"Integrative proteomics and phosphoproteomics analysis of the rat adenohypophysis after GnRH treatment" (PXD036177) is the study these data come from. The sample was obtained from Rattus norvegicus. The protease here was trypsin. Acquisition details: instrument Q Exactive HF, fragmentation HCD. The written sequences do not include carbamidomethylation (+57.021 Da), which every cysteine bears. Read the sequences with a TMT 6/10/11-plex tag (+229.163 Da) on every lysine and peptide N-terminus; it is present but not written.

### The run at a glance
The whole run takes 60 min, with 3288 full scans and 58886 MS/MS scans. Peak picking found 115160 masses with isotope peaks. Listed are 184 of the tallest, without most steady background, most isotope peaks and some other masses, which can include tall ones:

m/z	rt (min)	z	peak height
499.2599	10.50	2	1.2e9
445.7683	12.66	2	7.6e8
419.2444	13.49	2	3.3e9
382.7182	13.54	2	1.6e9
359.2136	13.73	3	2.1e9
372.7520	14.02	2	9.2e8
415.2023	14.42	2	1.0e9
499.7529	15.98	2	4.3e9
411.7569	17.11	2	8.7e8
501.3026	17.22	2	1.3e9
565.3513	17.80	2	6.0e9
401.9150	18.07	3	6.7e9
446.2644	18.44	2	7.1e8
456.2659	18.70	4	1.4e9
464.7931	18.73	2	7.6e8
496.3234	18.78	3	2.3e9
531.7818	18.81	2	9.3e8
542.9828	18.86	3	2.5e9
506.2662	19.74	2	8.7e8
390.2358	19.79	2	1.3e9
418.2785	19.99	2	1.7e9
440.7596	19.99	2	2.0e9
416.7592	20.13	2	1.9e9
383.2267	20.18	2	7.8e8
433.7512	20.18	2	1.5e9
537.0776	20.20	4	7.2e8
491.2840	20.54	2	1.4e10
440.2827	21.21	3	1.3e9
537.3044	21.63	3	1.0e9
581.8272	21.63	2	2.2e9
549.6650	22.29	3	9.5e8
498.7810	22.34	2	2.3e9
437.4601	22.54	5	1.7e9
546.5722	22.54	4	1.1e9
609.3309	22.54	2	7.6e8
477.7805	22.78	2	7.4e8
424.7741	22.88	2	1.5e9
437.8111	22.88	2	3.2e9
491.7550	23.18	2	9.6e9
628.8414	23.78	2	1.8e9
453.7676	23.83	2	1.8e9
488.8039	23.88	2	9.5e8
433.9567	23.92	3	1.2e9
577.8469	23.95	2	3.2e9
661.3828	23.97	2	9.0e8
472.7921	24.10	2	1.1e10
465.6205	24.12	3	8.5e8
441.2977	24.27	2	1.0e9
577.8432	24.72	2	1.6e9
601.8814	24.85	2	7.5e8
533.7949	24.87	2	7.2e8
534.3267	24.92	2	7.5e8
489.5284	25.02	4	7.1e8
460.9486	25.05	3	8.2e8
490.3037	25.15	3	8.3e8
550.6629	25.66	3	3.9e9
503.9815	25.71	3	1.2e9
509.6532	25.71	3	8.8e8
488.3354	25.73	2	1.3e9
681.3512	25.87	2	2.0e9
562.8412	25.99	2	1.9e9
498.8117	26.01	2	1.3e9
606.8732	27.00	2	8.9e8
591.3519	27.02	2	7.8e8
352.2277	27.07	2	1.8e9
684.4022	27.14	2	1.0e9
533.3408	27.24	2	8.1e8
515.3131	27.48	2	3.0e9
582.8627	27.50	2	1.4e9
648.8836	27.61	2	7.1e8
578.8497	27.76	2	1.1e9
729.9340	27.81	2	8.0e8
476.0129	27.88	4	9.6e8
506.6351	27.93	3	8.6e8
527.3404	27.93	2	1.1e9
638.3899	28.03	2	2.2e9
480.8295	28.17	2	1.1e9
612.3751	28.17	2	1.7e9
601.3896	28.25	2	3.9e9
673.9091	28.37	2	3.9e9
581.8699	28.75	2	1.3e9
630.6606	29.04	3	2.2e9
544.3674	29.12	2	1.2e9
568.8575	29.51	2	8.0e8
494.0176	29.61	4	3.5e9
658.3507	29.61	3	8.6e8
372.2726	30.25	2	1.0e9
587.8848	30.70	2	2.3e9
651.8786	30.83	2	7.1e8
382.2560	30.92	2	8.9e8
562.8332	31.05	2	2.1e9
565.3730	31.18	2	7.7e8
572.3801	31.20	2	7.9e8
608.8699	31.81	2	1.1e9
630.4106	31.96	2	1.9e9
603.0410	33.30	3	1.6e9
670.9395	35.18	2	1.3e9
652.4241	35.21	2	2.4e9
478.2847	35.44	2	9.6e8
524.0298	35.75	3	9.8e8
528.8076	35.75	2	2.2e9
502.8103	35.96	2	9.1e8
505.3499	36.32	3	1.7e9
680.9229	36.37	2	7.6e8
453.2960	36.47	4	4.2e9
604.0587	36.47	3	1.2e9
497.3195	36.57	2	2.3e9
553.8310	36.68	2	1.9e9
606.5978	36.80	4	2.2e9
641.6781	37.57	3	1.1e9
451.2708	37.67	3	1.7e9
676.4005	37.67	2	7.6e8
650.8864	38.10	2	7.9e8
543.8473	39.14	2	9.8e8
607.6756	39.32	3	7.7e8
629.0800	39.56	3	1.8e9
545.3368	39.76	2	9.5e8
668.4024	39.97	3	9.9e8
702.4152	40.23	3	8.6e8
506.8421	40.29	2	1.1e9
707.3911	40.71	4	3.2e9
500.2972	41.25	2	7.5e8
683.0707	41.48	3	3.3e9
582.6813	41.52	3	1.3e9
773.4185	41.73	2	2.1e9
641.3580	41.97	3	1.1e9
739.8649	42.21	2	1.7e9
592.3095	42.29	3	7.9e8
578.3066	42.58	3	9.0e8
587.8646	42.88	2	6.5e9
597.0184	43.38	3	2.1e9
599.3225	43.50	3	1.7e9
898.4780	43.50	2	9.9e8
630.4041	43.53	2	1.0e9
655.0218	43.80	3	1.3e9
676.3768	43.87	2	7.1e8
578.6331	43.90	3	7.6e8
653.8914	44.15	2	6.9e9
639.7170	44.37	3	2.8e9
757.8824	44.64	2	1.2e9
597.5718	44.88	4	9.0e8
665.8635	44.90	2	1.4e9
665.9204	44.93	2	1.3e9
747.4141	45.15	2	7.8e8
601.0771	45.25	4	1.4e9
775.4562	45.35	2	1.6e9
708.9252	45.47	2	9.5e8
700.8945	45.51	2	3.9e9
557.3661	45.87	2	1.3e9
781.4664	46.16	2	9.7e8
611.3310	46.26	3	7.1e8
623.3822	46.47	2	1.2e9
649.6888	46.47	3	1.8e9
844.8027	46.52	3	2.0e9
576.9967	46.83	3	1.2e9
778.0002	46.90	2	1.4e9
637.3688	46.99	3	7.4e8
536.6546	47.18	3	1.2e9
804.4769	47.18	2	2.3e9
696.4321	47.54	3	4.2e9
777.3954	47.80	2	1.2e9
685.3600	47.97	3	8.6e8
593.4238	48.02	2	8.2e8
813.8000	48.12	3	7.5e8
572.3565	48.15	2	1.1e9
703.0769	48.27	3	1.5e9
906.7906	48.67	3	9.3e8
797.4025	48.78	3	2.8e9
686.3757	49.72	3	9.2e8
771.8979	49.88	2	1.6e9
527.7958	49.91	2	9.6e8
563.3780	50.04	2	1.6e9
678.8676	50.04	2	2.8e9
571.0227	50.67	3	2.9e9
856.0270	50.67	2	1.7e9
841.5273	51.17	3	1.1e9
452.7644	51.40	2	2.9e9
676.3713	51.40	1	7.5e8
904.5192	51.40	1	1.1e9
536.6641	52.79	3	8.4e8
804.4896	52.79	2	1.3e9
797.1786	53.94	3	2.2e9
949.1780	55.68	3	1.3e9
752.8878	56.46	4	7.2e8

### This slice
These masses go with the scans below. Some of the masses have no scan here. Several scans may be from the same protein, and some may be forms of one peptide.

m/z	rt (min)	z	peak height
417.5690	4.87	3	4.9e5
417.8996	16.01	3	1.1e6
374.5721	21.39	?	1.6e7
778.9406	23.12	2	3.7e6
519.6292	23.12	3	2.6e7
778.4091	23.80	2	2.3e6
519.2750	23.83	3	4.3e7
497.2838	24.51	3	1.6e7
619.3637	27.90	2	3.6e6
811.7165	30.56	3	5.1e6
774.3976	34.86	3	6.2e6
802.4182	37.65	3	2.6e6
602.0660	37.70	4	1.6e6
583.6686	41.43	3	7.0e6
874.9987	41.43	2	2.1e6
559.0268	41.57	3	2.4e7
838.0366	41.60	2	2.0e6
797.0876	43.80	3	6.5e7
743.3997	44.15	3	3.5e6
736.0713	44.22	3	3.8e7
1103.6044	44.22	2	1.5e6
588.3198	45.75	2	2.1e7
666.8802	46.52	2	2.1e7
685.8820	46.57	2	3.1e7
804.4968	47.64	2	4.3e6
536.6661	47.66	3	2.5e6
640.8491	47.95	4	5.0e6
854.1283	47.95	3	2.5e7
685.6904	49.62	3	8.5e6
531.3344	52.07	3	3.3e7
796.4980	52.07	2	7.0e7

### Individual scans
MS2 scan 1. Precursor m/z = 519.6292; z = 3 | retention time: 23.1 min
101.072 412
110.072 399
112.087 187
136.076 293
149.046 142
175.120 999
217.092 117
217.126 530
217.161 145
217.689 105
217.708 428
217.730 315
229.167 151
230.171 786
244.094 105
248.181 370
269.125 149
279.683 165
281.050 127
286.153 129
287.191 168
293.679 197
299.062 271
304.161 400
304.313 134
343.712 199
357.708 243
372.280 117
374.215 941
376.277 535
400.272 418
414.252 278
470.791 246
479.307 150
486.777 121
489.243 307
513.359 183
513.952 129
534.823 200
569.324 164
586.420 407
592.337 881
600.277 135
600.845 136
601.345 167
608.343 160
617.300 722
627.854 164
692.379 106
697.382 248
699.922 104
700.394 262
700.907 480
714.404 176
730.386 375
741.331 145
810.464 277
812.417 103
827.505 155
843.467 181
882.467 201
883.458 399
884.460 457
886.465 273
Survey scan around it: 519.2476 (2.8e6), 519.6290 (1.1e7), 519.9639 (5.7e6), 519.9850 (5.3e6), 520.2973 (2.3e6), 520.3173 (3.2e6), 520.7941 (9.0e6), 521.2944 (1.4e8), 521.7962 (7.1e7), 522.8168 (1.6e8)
Top hit: RAEQLLQDAQR, probability 99%
Annotated peaks: immonium Q = 101.072, immonium R-NH3 = 112.087, y1 = 175.120, intact tag = 230.171, y2-NH3 = 286.153, b3^2+ = 293.679, b4^2+ = 357.708, y3 = 374.215, b5^2+ = 414.252, b6^2+ = 470.791, y4 = 489.243, p-NH3^3+ = 513.952, b7^2+ = 534.823, b3-NH3 = 569.324, b8^2+ = 592.337, y5-NH3 = 600.277, y5 = 617.300, b9^2+ = 627.854, b4-NH3 = 697.382, b4 = 714.404, y6 = 730.386, b5-NH3 = 810.464, y7 = 843.467

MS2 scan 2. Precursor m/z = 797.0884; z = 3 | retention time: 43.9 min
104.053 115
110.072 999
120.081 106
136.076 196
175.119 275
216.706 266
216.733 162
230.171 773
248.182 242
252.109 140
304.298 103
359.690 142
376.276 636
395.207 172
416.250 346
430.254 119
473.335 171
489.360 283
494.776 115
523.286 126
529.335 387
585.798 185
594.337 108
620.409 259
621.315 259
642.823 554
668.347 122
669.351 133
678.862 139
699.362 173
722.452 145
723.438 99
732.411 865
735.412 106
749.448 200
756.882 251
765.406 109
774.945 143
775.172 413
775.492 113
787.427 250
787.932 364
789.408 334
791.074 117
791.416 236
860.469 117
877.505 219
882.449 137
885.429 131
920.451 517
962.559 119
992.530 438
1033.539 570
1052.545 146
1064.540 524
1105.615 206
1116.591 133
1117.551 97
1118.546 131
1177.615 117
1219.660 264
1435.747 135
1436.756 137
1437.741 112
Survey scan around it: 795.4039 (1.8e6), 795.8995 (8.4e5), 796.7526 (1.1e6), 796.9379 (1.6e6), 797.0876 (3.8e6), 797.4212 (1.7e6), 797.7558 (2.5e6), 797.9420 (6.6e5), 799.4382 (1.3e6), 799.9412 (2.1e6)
Top hit: YNNPAMLHNIDQEMLK, probability 99%
Annotated peaks: immonium M = 104.053, immonium H = 110.072, immonium Y = 136.076, intact tag = 230.171, int(HN) = 252.109, y1 = 376.276, y5-H2O^2+ = 430.254, y2 = 489.360, b8^2+ = 585.798, y3 = 620.409, b3 = 621.315, b9^2+ = 642.823, y9^2+ = 678.862, b10^2+ = 699.362, y4-NH3 = 732.411, y10^2+ = 735.412, y4 = 749.448, b11^2+ = 756.882, b5 = 789.408, p-H2O^3+ = 791.074, p-NH3^3+ = 791.416, y5-NH3 = 860.469, y5 = 877.505, b13^2+ = 885.429, b6 = 920.451, y6 = 992.530, b7 = 1033.539, y7 = 1105.615, y8 = 1219.660

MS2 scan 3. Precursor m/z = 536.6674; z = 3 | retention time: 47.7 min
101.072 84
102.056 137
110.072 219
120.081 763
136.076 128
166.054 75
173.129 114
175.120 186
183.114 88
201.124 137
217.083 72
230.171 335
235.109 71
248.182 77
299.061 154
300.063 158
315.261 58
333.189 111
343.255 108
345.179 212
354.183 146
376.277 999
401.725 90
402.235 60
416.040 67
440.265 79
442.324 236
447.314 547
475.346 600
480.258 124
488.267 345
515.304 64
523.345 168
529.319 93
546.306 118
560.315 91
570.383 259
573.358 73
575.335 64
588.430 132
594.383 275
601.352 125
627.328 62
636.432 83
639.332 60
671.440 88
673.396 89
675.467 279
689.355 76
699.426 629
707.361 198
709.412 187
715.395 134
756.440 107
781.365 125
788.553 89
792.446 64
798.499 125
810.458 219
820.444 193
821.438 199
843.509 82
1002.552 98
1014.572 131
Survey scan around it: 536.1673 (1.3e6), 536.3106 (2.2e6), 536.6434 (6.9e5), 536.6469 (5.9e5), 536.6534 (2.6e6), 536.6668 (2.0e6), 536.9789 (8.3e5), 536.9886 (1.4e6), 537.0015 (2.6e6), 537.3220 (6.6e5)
Top hit: TM[Oxidation]QTLLSLVK, probability 99%
Annotated peaks: immonium Q = 101.072, intact tag = 230.171, y1 = 376.277, y2 = 475.346, y3 = 588.430, y4 = 675.467, b4-H2O = 689.355, b4 = 707.361, y5 = 788.553, a5 = 792.446, b5 = 820.444, b7-H2O = 1002.552
Probably co-isolated: LVQEVTDFAK, charge 3, m/z 536.65; its peaks: b2 = 442.324, y2 = 447.314, b3 = 570.383, y3 = 594.383, b4 = 699.426, y4 = 709.412, b5 = 798.499, y5 = 810.458, b7 = 1014.572

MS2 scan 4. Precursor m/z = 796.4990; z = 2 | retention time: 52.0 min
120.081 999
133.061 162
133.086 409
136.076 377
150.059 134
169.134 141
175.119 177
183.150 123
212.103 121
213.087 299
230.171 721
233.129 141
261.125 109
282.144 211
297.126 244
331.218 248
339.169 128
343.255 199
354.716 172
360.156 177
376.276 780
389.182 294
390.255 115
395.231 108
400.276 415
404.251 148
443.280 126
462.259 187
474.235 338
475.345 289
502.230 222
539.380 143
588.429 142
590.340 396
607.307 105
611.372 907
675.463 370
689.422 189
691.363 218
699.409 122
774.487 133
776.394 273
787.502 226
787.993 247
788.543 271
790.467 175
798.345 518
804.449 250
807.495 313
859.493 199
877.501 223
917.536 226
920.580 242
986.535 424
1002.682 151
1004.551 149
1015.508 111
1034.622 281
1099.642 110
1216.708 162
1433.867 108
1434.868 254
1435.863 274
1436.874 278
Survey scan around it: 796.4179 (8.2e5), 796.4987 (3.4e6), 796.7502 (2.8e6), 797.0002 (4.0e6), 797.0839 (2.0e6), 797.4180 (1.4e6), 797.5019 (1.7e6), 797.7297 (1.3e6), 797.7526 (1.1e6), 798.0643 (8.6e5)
Against scan 3, this peptide measures about 16.00 Da lighter. Recurring here: that scan's y1, y2, y3, y4 and y5. Moved by the same mass: scan 3's b4 to 691.363, b5 to 804.449.
Top hit: TMQTLLSLVK, probability 99%
Annotated peaks: intact tag = 230.171, b1 = 331.218, y1 = 376.276, b2 = 462.259, int(MQTL) = 474.235, y2 = 475.345, y3 = 588.429, y4 = 675.463, b4 = 691.363, p-H2O^2+ = 787.502, p-NH3^2+ = 787.993, y5 = 788.543, b5 = 804.449, b6 = 917.536, y7 = 1002.682, b8-H2O = 1099.642, b9 = 1216.708

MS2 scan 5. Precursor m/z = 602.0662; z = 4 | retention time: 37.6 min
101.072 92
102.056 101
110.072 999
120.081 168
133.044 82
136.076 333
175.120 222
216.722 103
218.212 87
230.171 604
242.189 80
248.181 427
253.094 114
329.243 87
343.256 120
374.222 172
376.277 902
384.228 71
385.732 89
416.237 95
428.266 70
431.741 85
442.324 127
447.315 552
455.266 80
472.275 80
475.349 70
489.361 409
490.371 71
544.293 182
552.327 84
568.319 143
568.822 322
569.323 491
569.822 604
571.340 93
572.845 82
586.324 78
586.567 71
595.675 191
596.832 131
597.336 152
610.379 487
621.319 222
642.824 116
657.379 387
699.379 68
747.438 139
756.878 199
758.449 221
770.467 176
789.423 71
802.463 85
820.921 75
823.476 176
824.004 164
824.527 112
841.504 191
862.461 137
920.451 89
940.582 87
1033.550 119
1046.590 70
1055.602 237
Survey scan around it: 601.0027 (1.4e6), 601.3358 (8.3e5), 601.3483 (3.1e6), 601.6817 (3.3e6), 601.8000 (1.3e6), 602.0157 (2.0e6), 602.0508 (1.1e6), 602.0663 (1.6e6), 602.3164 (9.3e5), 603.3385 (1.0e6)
Relative to scan 2, the neutral mass is about 15.99 Da heavier. Shared peaks include scan 2's b3, b6, b7, b9^2+, b11^2+, y1 and y2.
Top hit: YNNPAMLHNIDQEM[Oxidation]LK, probability 99%
Annotated peaks: immonium Q = 101.072, immonium E = 102.056, immonium H = 110.072, immonium Y = 136.076, intact tag = 230.171, y4-H2O^2+ = 374.222, y1 = 376.277, y2 = 489.361, b3 = 621.319, b9^2+ = 642.824, y4-H2O = 747.438, b11^2+ = 756.878, b6 = 920.451, b7 = 1033.550

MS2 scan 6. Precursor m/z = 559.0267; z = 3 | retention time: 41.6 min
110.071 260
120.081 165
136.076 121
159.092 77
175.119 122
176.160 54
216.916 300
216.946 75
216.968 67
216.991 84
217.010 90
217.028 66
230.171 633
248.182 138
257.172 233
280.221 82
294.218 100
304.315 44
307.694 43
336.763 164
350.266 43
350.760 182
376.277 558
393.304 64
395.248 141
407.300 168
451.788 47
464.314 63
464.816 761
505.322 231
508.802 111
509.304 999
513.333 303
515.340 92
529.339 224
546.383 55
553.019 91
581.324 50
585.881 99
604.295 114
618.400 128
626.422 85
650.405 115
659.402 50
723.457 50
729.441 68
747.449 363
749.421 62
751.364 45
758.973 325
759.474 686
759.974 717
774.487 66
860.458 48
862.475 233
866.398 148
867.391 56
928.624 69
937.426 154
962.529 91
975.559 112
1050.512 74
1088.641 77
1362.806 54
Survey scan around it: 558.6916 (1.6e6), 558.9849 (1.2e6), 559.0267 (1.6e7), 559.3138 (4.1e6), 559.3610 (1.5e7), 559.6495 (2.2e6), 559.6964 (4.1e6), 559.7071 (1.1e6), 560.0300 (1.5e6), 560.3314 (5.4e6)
Top hit: KILDELEK, probability 99%
Annotated peaks: intact tag = 230.171, b1^2+ = 294.218, b2^2+ = 350.760, y1 = 376.277, b3^2+ = 407.300, b4^2+ = 464.816, y2 = 505.322, b5^2+ = 529.339, p-H2O^3+ = 553.019, b6^2+ = 585.881, y3 = 618.400, b7^2+ = 650.405, y4-H2O = 729.441, y4 = 747.449, y5 = 862.475, b4 = 928.624, y6 = 975.559, y7 = 1088.641

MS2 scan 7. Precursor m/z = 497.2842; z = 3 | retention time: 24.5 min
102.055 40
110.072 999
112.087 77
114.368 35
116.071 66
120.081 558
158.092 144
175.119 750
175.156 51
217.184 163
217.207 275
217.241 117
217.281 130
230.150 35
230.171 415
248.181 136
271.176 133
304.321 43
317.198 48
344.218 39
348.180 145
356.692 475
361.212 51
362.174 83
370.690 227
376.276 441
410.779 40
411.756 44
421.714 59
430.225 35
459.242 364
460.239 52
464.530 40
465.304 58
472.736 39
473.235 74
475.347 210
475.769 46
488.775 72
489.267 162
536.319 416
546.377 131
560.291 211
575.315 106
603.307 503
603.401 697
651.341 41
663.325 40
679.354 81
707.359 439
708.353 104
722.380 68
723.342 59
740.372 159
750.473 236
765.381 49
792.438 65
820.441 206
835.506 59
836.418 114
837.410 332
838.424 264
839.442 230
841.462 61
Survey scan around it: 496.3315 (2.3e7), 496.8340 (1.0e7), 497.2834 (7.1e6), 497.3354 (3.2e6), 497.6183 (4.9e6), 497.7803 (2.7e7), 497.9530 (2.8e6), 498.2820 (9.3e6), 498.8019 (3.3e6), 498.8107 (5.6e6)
Top hit: MQNHFGAVK, probability 99%
Annotated peaks: immonium H = 110.072, immonium F = 120.081, intact tag = 230.171, b1 = 361.212, b4-NH3^2+ = 362.174, b4^2+ = 370.690, y1 = 376.276, b6^2+ = 472.736, y2 = 475.347, b2 = 489.267, y3 = 546.377, a3 = 575.315, b3 = 603.307, y4 = 603.401, b4-NH3 = 723.342, b4 = 740.372, y5 = 750.473

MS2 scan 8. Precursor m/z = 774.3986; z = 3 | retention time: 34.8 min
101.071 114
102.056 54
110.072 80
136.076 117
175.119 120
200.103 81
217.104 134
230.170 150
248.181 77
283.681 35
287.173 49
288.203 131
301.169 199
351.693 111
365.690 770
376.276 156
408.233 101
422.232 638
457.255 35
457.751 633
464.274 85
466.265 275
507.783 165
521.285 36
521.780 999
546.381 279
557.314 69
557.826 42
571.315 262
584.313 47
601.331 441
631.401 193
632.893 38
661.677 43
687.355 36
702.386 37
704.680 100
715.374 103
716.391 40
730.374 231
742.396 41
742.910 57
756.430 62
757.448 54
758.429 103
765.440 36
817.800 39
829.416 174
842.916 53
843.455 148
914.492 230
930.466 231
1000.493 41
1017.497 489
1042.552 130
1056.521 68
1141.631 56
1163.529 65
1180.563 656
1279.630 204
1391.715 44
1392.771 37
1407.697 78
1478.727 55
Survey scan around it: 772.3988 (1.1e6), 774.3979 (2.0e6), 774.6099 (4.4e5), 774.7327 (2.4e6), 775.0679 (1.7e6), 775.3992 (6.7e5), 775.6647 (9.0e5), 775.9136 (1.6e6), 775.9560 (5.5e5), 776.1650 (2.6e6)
Top hit: AYHELAQVYSTNNPSELR, probability 99%
Annotated peaks: immonium Q = 101.071, immonium E = 102.056, immonium H = 110.072, immonium Y = 136.076, y1 = 175.119, int(AQ) = 200.103, intact tag = 230.170, y2 = 288.203, b3^2+ = 301.169, b4^2+ = 365.690, b5^2+ = 422.232, b6^2+ = 457.751, b2 = 464.274, b7^2+ = 521.780, b8^2+ = 571.315, b3 = 601.331, b10-H2O^2+ = 687.355, y6 = 715.374, b4 = 730.374, y7 = 829.416, b5 = 843.455, b6 = 914.492, y8 = 930.466, y9 = 1017.497, b7 = 1042.552, b8 = 1141.631, y10-NH3 = 1163.529, y10 = 1180.563, y11 = 1279.630, b10 = 1391.715, y12 = 1407.697, y13 = 1478.727

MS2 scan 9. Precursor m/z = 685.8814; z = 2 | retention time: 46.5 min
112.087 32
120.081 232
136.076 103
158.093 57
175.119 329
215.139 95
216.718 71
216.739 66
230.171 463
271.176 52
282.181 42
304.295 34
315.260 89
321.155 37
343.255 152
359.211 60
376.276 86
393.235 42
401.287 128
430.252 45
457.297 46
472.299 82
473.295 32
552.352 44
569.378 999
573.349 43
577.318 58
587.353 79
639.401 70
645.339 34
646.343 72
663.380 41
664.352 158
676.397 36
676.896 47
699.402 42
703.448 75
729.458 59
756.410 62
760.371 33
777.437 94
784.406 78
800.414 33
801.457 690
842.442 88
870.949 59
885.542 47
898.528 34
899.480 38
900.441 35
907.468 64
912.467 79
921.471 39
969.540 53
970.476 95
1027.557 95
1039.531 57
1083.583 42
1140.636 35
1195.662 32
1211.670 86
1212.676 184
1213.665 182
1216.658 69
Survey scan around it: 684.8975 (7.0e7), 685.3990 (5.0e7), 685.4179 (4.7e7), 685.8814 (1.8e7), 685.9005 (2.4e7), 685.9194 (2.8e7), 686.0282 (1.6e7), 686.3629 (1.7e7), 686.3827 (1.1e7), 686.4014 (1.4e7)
Top hit: YYIDADLLR, probability 90%
Annotated peaks: immonium R-NH3 = 112.087, immonium Y = 136.076, y1-NH3 = 158.093, y1 = 175.119, intact tag = 230.171, y2-NH3 = 271.176, b1 = 393.235, y3 = 401.287, y5 = 587.353, a4 = 756.410, b4 = 784.406, b6 = 970.476

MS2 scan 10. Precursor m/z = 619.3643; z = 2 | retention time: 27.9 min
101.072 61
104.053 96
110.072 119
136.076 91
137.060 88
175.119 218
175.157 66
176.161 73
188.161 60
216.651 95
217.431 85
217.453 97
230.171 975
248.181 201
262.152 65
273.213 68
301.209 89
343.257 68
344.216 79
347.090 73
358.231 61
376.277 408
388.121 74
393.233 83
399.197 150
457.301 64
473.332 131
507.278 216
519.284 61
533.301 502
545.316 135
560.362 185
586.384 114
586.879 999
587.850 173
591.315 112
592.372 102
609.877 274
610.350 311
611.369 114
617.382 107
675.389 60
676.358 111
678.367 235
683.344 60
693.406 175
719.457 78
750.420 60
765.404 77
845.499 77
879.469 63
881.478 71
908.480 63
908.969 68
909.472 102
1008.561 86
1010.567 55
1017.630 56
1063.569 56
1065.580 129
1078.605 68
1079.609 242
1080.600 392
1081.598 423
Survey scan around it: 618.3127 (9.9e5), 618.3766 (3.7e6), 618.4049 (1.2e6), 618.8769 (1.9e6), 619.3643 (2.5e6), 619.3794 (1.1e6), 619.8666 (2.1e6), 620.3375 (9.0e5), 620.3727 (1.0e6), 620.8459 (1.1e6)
Top hit: YGLDSPK, probability 95%
Annotated peaks: immonium Y = 136.076, intact tag = 230.171, y1 = 376.277, b1 = 393.233, y2 = 473.332, y3 = 560.362, p-H2O^2+ = 610.350, y4 = 675.389, b4 = 678.367, b5 = 765.404, y6 = 845.499

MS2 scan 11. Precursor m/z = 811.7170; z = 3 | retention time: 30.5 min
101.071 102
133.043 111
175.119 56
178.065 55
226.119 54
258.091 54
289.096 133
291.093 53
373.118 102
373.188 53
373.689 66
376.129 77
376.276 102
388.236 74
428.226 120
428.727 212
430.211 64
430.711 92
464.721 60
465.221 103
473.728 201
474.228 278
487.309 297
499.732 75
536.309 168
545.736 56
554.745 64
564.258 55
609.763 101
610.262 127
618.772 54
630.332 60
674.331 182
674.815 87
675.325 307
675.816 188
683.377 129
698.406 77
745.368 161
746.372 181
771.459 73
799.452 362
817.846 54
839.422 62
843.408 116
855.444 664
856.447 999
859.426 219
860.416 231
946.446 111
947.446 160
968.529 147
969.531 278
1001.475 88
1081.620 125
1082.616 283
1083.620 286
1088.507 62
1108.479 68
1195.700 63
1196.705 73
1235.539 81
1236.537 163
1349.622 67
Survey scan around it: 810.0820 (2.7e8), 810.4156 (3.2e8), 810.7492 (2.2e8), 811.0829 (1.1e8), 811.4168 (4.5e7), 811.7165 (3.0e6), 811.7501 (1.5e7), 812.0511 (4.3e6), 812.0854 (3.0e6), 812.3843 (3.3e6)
Top hit: GTVPGGTPCDSSSGTCFCK, probability 99%
Annotated peaks: immonium C(cam) = 133.043, y1 = 376.276, b2 = 388.236, b3 = 487.309, y2 = 536.309, y3 = 683.377, b6 = 698.406, a7 = 771.459, b7 = 799.452, y12^2+ = 817.846, y4 = 843.408, y6 = 1001.475, y7 = 1088.507

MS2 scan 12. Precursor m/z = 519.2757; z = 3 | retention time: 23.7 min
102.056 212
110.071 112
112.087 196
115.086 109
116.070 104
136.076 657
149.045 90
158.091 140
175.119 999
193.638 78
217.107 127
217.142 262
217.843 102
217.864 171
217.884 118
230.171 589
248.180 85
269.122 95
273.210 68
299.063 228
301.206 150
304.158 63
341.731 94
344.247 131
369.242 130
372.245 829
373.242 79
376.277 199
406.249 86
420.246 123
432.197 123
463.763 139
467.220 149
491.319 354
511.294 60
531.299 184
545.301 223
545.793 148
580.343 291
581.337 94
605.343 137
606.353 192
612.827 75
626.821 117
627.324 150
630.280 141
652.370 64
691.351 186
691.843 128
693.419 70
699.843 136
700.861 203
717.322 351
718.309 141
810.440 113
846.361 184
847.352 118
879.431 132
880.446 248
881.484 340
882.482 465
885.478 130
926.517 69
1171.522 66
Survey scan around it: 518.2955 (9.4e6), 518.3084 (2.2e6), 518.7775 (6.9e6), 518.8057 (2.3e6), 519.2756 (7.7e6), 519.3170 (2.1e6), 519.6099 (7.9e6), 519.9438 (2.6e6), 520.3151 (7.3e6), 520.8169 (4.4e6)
Top hit: RPNLESYYER, probability 99%
Annotated peaks: immonium E = 102.056, immonium R-NH3 = 112.087, immonium Y = 136.076, y1-NH3 = 158.091, y1 = 175.119, b1^2+ = 193.638, y2 = 304.158, b5^2+ = 420.246, b6^2+ = 463.763, y3 = 467.220, b7^2+ = 545.301, b3-NH3 = 580.343, b8^2+ = 626.821, b8^2+ M+1 = 627.324, y4 = 630.280, b9^2+ = 691.351, b4-NH3 = 693.419, y5 = 717.322, y6 = 846.361, b6 = 926.517

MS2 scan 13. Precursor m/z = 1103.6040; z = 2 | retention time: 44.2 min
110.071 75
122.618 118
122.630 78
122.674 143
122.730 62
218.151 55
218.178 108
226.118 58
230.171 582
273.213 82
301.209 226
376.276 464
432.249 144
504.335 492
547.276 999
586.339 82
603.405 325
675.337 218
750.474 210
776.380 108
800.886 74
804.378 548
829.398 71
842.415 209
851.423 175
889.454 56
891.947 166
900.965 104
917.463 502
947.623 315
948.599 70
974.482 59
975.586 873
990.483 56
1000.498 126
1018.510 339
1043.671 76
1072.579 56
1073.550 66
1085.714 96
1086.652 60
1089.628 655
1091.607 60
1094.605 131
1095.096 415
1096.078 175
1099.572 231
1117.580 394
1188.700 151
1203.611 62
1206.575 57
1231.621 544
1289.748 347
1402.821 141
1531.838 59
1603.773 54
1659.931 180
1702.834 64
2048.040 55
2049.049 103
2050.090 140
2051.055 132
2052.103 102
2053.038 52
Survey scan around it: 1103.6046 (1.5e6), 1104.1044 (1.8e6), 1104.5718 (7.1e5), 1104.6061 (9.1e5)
Top hit: AMDQEITVNPQFVQK, probability 99%
Annotated peaks: int(PQ) = 226.118, intact tag = 230.171, a1 = 273.213, b1 = 301.209, y1 = 376.276, b2 = 432.249, y2 = 504.335, b3 = 547.276, y8-NH3^2+ = 586.339, y3 = 603.405, b4 = 675.337, y4 = 750.474, a5 = 776.380, b5 = 804.378, b6 = 917.463, y6 = 975.586, b7-H2O = 1000.498, b7 = 1018.510, y7 = 1089.628, p-H2O^2+ = 1094.605, p-NH3^2+ = 1095.096, b8-H2O = 1099.572, b8 = 1117.580, y8 = 1188.700, b9 = 1231.621, y9 = 1289.748, y10 = 1402.821, y12 = 1659.931

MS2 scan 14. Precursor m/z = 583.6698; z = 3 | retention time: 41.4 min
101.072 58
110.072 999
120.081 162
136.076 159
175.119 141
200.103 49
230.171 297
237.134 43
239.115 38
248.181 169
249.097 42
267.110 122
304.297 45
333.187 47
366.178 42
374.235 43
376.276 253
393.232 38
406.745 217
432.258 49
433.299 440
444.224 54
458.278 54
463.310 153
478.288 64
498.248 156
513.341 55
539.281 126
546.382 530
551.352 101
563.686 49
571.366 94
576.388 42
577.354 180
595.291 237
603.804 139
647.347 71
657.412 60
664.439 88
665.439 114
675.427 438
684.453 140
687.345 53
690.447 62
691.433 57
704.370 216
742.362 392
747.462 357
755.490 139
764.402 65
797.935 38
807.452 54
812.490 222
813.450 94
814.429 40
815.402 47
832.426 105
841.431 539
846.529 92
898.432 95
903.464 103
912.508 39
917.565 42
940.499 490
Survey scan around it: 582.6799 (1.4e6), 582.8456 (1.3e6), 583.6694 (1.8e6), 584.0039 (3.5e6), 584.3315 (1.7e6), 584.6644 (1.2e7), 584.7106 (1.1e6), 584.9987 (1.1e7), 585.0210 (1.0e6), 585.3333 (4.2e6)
Top hit: TFVIGVAQGSQVTGR, probability 99%
Annotated peaks: immonium Q = 101.072, immonium F = 120.081, y1 = 175.119, intact tag = 230.171, y3 = 333.187, y4 = 432.258, b2 = 478.288, b3 = 577.354, y6 = 647.347, y7-NH3 = 687.345, b4 = 690.447, y7 = 704.370, b5 = 747.462, y8-NH3 = 815.402, y8 = 832.426, b6 = 846.529, y9 = 903.464, b7 = 917.565

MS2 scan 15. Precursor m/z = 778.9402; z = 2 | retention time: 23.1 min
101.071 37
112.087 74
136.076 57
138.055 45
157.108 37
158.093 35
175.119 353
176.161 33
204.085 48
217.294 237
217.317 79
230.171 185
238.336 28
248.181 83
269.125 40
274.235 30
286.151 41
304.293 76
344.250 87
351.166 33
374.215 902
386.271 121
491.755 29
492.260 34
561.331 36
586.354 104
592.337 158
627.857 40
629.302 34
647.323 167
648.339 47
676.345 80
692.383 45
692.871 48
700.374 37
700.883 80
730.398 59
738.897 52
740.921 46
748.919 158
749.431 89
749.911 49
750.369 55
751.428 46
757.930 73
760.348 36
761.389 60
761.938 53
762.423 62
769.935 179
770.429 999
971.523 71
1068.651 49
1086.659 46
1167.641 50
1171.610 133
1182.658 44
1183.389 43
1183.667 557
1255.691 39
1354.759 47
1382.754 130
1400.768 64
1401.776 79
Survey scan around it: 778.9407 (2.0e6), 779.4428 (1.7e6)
The same neutral mass as scan 1, in a different charge state and at about the same time. Shared peaks include that scan's b8^2+, b9^2+, y1, y3 and y6.
Top hit: RAEQLLQDAQR, probability 98%
Annotated peaks: immonium Q = 101.071, immonium R-NH3 = 112.087, y1-H2O = 157.108, y1-NH3 = 158.093, y1 = 175.119, intact tag = 230.171, y2-NH3 = 286.151, y3 = 374.215, b1 = 386.271, b3 = 586.354, b8^2+ = 592.337, b9^2+ = 627.857, y6 = 730.398, p-H2O^2+ = 769.935, p-NH3^2+ = 770.429, y8 = 971.523, b7 = 1068.651, y10 = 1171.610, b8 = 1183.667, b10 = 1382.754

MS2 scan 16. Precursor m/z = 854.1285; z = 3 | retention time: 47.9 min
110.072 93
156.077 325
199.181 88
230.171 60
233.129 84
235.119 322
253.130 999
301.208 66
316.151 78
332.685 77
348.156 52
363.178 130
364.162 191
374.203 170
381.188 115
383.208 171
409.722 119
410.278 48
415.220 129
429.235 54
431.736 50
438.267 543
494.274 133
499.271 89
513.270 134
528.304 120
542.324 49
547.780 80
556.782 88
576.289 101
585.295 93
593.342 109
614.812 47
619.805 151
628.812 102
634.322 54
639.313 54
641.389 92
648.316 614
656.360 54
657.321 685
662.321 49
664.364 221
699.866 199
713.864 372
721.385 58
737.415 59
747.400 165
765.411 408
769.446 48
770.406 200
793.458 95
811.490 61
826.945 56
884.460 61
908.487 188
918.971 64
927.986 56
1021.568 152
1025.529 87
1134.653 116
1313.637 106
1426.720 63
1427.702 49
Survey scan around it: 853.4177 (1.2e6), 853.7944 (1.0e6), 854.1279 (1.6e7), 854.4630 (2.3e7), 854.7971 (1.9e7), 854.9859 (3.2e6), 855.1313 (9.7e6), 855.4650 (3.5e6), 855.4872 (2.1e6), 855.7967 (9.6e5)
Top hit: AHPETPYSGSGILIDSLVLQPH, probability 99%
Annotated peaks: immonium H = 110.072, y1 = 156.077, intact tag = 230.171, y2-H2O = 235.119, y2 = 253.130, b1 = 301.208, int(IDS) = 316.151, b4^2+ = 332.685, int(PYS) = 348.156, y3-H2O = 363.178, y3-NH3 = 364.162, b5-H2O^2+ = 374.203, y3 = 381.188, b5^2+ = 383.208, int(DSLV) = 415.220, int(LIDS) = 429.235, b6^2+ = 431.736, b2 = 438.267, y4 = 494.274, b7^2+ = 513.270, b8-H2O^2+ = 547.780, b8^2+ = 556.782, b9-H2O^2+ = 576.289, b9^2+ = 585.295, y5 = 593.342, b10-H2O^2+ = 619.805, b10^2+ = 628.812, b11-H2O^2+ = 648.316, b11^2+ = 657.321, b4 = 664.364, b12^2+ = 713.864, a5 = 737.415, b5-H2O = 747.400, b5 = 765.411, b13^2+ = 770.406, y7 = 793.458, b14^2+ = 826.945, b15^2+ = 884.460, y8 = 908.487, b16-H2O^2+ = 918.971, b16^2+ = 927.986, y9 = 1021.568, b7 = 1025.529, y10 = 1134.653, b11 = 1313.637, b12 = 1426.720

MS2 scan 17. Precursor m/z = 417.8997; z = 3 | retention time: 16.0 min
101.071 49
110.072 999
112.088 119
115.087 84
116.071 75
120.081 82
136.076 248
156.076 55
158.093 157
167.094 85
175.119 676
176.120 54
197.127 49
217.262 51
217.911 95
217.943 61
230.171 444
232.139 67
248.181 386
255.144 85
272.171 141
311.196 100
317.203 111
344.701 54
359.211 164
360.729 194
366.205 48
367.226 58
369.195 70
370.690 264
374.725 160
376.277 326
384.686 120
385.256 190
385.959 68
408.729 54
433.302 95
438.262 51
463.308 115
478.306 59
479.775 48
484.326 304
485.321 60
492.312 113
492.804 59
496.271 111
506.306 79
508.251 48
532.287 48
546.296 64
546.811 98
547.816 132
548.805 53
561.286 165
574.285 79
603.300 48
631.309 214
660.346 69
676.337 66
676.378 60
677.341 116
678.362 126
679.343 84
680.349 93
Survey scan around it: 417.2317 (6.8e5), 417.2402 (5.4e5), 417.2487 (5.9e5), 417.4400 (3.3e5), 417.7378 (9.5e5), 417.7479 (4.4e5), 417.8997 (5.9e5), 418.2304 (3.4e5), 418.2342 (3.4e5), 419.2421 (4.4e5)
Top hit: SPCGHVLPR, probability 99%
Annotated peaks: immonium H = 110.072, immonium R-NH3 = 112.088, y1-NH3 = 158.093, y1 = 175.119, intact tag = 230.171, y2-NH3 = 255.144, y2 = 272.171, y5^2+ = 311.196, b1 = 317.203, b5^2+ = 384.686, y3 = 385.256, y4 = 484.326, a3 = 546.296, b3 = 574.285, b4 = 631.309

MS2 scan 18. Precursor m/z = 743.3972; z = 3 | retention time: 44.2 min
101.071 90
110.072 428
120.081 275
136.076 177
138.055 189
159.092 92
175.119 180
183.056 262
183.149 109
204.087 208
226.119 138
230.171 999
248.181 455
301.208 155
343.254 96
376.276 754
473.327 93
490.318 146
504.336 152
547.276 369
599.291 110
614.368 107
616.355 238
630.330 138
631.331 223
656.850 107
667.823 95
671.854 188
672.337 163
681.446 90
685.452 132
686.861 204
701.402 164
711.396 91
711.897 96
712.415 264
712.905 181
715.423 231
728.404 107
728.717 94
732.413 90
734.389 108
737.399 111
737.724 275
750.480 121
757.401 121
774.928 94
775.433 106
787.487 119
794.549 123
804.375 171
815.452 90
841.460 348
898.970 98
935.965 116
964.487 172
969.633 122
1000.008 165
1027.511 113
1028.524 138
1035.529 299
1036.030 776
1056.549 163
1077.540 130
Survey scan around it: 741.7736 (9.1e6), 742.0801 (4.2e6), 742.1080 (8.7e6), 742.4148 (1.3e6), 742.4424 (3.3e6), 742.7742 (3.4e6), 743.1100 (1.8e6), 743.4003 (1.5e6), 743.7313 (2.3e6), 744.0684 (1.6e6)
Top hit: unassigned

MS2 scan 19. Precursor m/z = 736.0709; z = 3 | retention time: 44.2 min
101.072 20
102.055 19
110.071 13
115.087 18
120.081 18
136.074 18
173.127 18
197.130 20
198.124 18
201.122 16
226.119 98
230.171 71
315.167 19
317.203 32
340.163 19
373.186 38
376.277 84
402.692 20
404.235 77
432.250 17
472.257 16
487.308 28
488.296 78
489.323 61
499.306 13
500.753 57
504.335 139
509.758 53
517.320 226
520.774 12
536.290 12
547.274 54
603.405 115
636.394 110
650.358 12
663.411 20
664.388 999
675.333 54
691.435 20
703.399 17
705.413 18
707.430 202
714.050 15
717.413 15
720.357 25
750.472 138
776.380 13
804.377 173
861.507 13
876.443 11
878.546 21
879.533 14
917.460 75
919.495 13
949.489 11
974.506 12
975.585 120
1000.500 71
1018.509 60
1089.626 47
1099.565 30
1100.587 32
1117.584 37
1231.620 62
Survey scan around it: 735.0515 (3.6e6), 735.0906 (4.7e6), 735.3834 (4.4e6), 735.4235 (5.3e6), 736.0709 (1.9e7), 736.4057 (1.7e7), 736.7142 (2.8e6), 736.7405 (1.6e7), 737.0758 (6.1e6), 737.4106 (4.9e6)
Same neutral mass as scan 13, at another charge and at about the same time. Recurring here: scan 13's b8, b9, y1, y2, y3, y4, y6 and y7.
Top hit: AMDQEITVNPQFVQK, probability 99%
Annotated peaks: immonium Q = 101.072, immonium E = 102.055, immonium F = 120.081, intact tag = 230.171, int(TVN) = 315.167, int(NPQ) = 340.163, int(PQF) = 373.186, y1 = 376.277, b2 = 432.250, int(PQFV) = 472.257, y2-NH3 = 487.308, y6^2+ = 488.296, y2 = 504.335, b3 = 547.274, y3 = 603.405, b4 = 675.333, y4 = 750.472, a5 = 776.380, b5 = 804.377, y5-NH3 = 861.507, b6 = 917.460, y6 = 975.585, b7-H2O = 1000.500, b7 = 1018.509, y7 = 1089.626, b8-H2O = 1099.565, b8 = 1117.584, b9 = 1231.620

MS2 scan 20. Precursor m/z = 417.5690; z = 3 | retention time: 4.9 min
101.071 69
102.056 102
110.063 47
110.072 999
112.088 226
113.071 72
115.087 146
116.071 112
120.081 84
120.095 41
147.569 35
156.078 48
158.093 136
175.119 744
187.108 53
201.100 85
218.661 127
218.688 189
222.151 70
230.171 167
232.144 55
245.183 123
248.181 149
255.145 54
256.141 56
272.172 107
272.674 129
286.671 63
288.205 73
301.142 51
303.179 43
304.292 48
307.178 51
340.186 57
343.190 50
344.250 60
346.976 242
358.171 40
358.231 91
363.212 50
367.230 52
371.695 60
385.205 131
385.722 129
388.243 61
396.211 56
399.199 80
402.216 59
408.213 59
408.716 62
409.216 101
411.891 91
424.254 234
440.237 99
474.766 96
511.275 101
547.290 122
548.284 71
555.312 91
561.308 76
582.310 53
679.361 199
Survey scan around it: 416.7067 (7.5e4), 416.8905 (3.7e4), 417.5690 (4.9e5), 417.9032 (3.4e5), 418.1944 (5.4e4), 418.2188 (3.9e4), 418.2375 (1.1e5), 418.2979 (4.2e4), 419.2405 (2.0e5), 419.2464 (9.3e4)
Top hit: GREPAAHQR, probability 99%
Annotated peaks: immonium Q = 101.071, immonium E = 102.056, immonium H = 110.072, immonium R-NH3 = 112.088, y1-NH3 = 158.093, y1 = 175.119, b2^2+ = 222.151, intact tag = 230.171, y4^2+ = 256.141, b3^2+ = 286.671, y2 = 303.179, y6^2+ = 340.186, p-NH3^3+ = 411.891, y3 = 440.237, b7^2+ = 474.766, y4 = 511.275, b3-NH3 = 555.312, y5 = 582.310, y6 = 679.361

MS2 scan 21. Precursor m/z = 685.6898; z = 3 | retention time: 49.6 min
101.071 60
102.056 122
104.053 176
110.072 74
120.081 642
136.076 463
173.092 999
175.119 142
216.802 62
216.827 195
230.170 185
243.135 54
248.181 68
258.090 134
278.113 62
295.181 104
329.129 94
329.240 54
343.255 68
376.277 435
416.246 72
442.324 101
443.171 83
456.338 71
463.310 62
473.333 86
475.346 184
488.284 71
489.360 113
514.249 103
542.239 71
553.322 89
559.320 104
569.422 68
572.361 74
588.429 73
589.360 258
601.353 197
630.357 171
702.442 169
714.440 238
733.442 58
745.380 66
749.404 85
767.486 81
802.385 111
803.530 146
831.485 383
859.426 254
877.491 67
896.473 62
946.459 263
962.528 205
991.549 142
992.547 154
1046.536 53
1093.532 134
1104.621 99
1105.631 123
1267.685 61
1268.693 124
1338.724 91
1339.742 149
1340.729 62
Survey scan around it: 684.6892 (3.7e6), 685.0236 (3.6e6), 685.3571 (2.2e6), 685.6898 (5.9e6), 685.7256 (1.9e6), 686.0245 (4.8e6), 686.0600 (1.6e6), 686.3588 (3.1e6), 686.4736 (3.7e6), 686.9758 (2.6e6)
Top hit: VLM[Oxidation]LEMFSGGDAAALER, probability 99%
Annotated peaks: immonium E = 102.056, immonium M = 104.053, immonium F = 120.081, y1 = 175.119, intact tag = 230.170, b1 = 329.240, b2 = 442.324, y4 = 488.284, y5 = 559.320, b3 = 589.360, y6 = 630.357, b4 = 702.442, y7 = 745.380, b5-CH4SO = 767.486, b5 = 831.485, y9 = 859.426, y10 = 946.459, b6 = 962.528, y11 = 1093.532

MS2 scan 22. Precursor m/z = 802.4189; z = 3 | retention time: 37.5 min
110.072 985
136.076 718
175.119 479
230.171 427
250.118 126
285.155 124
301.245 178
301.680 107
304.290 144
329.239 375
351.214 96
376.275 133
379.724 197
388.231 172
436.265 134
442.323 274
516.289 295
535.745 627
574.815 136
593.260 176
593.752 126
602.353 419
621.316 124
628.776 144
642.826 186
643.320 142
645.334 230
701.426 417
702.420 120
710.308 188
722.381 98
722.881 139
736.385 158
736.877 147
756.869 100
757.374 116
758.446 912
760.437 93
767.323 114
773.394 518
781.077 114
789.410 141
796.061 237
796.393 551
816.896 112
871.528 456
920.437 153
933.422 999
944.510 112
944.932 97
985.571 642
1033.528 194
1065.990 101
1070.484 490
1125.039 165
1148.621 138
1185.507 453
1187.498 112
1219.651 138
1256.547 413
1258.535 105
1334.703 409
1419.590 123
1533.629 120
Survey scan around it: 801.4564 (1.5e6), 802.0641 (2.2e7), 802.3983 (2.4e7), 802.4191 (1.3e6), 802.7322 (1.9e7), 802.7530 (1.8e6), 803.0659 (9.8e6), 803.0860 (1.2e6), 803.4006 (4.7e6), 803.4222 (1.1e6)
The same neutral mass as scan 5, at another charge and at about the same time. Recurring here: scan 5's b3, b6, b7, b9^2+, b11^2+ and y1.
Top hit: YNNPAMLHNIDQEM[Oxidation]LK, probability 90%
Annotated peaks: immonium H = 110.072, immonium Y = 136.076, intact tag = 230.171, y1 = 376.275, b3 = 621.316, b9^2+ = 642.826, b11^2+ = 756.869, b11^2+ M+1 = 757.374, p-CH4SO^3+ = 781.077, b5 = 789.410, b6 = 920.437, b7 = 1033.528
Probably co-isolated: VICVGLNYADHCQEQNVR, charge 3, m/z 802.06; its peaks: y1 = 175.119, y3 = 388.231, b2 = 442.323, y4 = 516.289, b3 = 602.353, b6 = 871.528, y7 = 933.422, b7 = 985.571, b8 = 1148.621, y9 = 1185.507

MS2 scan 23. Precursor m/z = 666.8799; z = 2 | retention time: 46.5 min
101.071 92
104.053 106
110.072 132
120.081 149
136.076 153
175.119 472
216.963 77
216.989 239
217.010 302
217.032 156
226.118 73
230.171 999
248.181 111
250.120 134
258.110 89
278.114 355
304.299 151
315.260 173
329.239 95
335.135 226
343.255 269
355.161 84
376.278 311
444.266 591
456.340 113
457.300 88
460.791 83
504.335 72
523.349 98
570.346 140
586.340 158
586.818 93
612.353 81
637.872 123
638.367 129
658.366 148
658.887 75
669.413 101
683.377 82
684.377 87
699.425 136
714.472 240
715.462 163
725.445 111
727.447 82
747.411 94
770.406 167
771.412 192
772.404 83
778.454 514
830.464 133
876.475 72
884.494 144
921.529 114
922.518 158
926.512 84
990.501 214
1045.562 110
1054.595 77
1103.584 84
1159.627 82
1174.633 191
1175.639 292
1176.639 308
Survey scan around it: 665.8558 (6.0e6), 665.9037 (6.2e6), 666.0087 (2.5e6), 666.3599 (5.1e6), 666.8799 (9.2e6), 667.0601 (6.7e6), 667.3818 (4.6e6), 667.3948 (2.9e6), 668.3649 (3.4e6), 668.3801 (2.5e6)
Top hit: LNELMSQIR, probability 99%
Annotated peaks: immonium Q = 101.071, immonium M = 104.053, y1 = 175.119, intact tag = 230.171, a1 = 315.260, b1 = 343.255, b2 = 457.300, b3 = 586.340, p-NH3^2+ = 658.366, b4 = 699.425, y6 = 747.411, b5 = 830.464, y7 = 876.475, y8 = 990.501, b7 = 1045.562

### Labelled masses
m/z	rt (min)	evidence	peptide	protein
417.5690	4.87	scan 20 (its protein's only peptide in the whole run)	GREPAAHQR	Lrrc73 (rests on one peptide)
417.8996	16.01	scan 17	SPCGHVLPR	Lamb2
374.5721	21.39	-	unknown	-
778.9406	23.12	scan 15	RAEQLLQDAQR	Lamb2
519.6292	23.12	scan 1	RAEQLLQDAQR	Lamb2
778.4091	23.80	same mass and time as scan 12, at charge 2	RPNLESYYER	Gdap1
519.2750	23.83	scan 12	RPNLESYYER	Gdap1
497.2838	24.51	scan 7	MQNHFGAVK	Nup54
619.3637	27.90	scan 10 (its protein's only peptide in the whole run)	YGLDSPK	Rnf130 (rests on one peptide)
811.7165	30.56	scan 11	GTVPGGTPCDSSSGTCFCK	Lamb2
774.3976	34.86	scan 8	AYHELAQVYSTNNPSELR	Cops3
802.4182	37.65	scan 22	YNNPAMLHNIDQEM[Oxidation]LK	Cops3
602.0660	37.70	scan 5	YNNPAMLHNIDQEM[Oxidation]LK	Cops3
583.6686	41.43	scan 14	TFVIGVAQGSQVTGR	Pa2g4
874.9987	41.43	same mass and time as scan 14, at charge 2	TFVIGVAQGSQVTGR	Pa2g4
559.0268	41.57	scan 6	KILDELEK	Gdap1
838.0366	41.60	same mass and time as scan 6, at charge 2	KILDELEK	Gdap1
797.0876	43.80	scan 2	YNNPAMLHNIDQEMLK	Cops3
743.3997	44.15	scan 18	unknown	-
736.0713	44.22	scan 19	AMDQEITVNPQFVQK	Cops3
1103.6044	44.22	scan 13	AMDQEITVNPQFVQK	Cops3
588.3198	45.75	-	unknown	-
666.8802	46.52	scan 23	LNELMSQIR	Nup54
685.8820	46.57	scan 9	YYIDADLLR	Nup54
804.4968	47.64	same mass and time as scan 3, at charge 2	TM[Oxidation]QTLLSLVK	Hprt1
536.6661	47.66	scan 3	TM[Oxidation]QTLLSLVK	Hprt1
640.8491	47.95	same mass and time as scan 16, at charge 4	AHPETPYSGSGILIDSLVLQPH	Lamb2
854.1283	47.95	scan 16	AHPETPYSGSGILIDSLVLQPH	Lamb2
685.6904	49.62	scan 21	VLM[Oxidation]LEMFSGGDAAALER	Lamb2
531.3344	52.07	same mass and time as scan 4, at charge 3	TMQTLLSLVK	Hprt1
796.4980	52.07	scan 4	TMQTLLSLVK	Hprt1

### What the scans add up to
- Scans 1, 11, 15, 16, 17 and 21: 5 peptides of Laminin subunit beta-2 (Lamb2, P15800). These scans cover residues 479-497, 655-663, 705-743 and 1585-1595 of its 1801 residues.
- Scans 2, 5, 8, 13, 19 and 22: 3 peptides of COP9 signalosome complex subunit 3 (Cops3, Q68FW9). These scans cover residues 259-276, 367-382 and 392-406 of its 423 residues.
- Scans 6 and 12: 2 peptides of Ganglioside-induced differentiation-associated protein 1 (Gdap1, D4A5X7). These scans cover residues 271-278 and 337-346 of its 422 residues.
- Scans 7, 9 and 23: 3 peptides of Nuclear pore complex protein Nup54 (Nup54, P70582). These scans cover residues 434-451 and 456-464 of its 510 residues.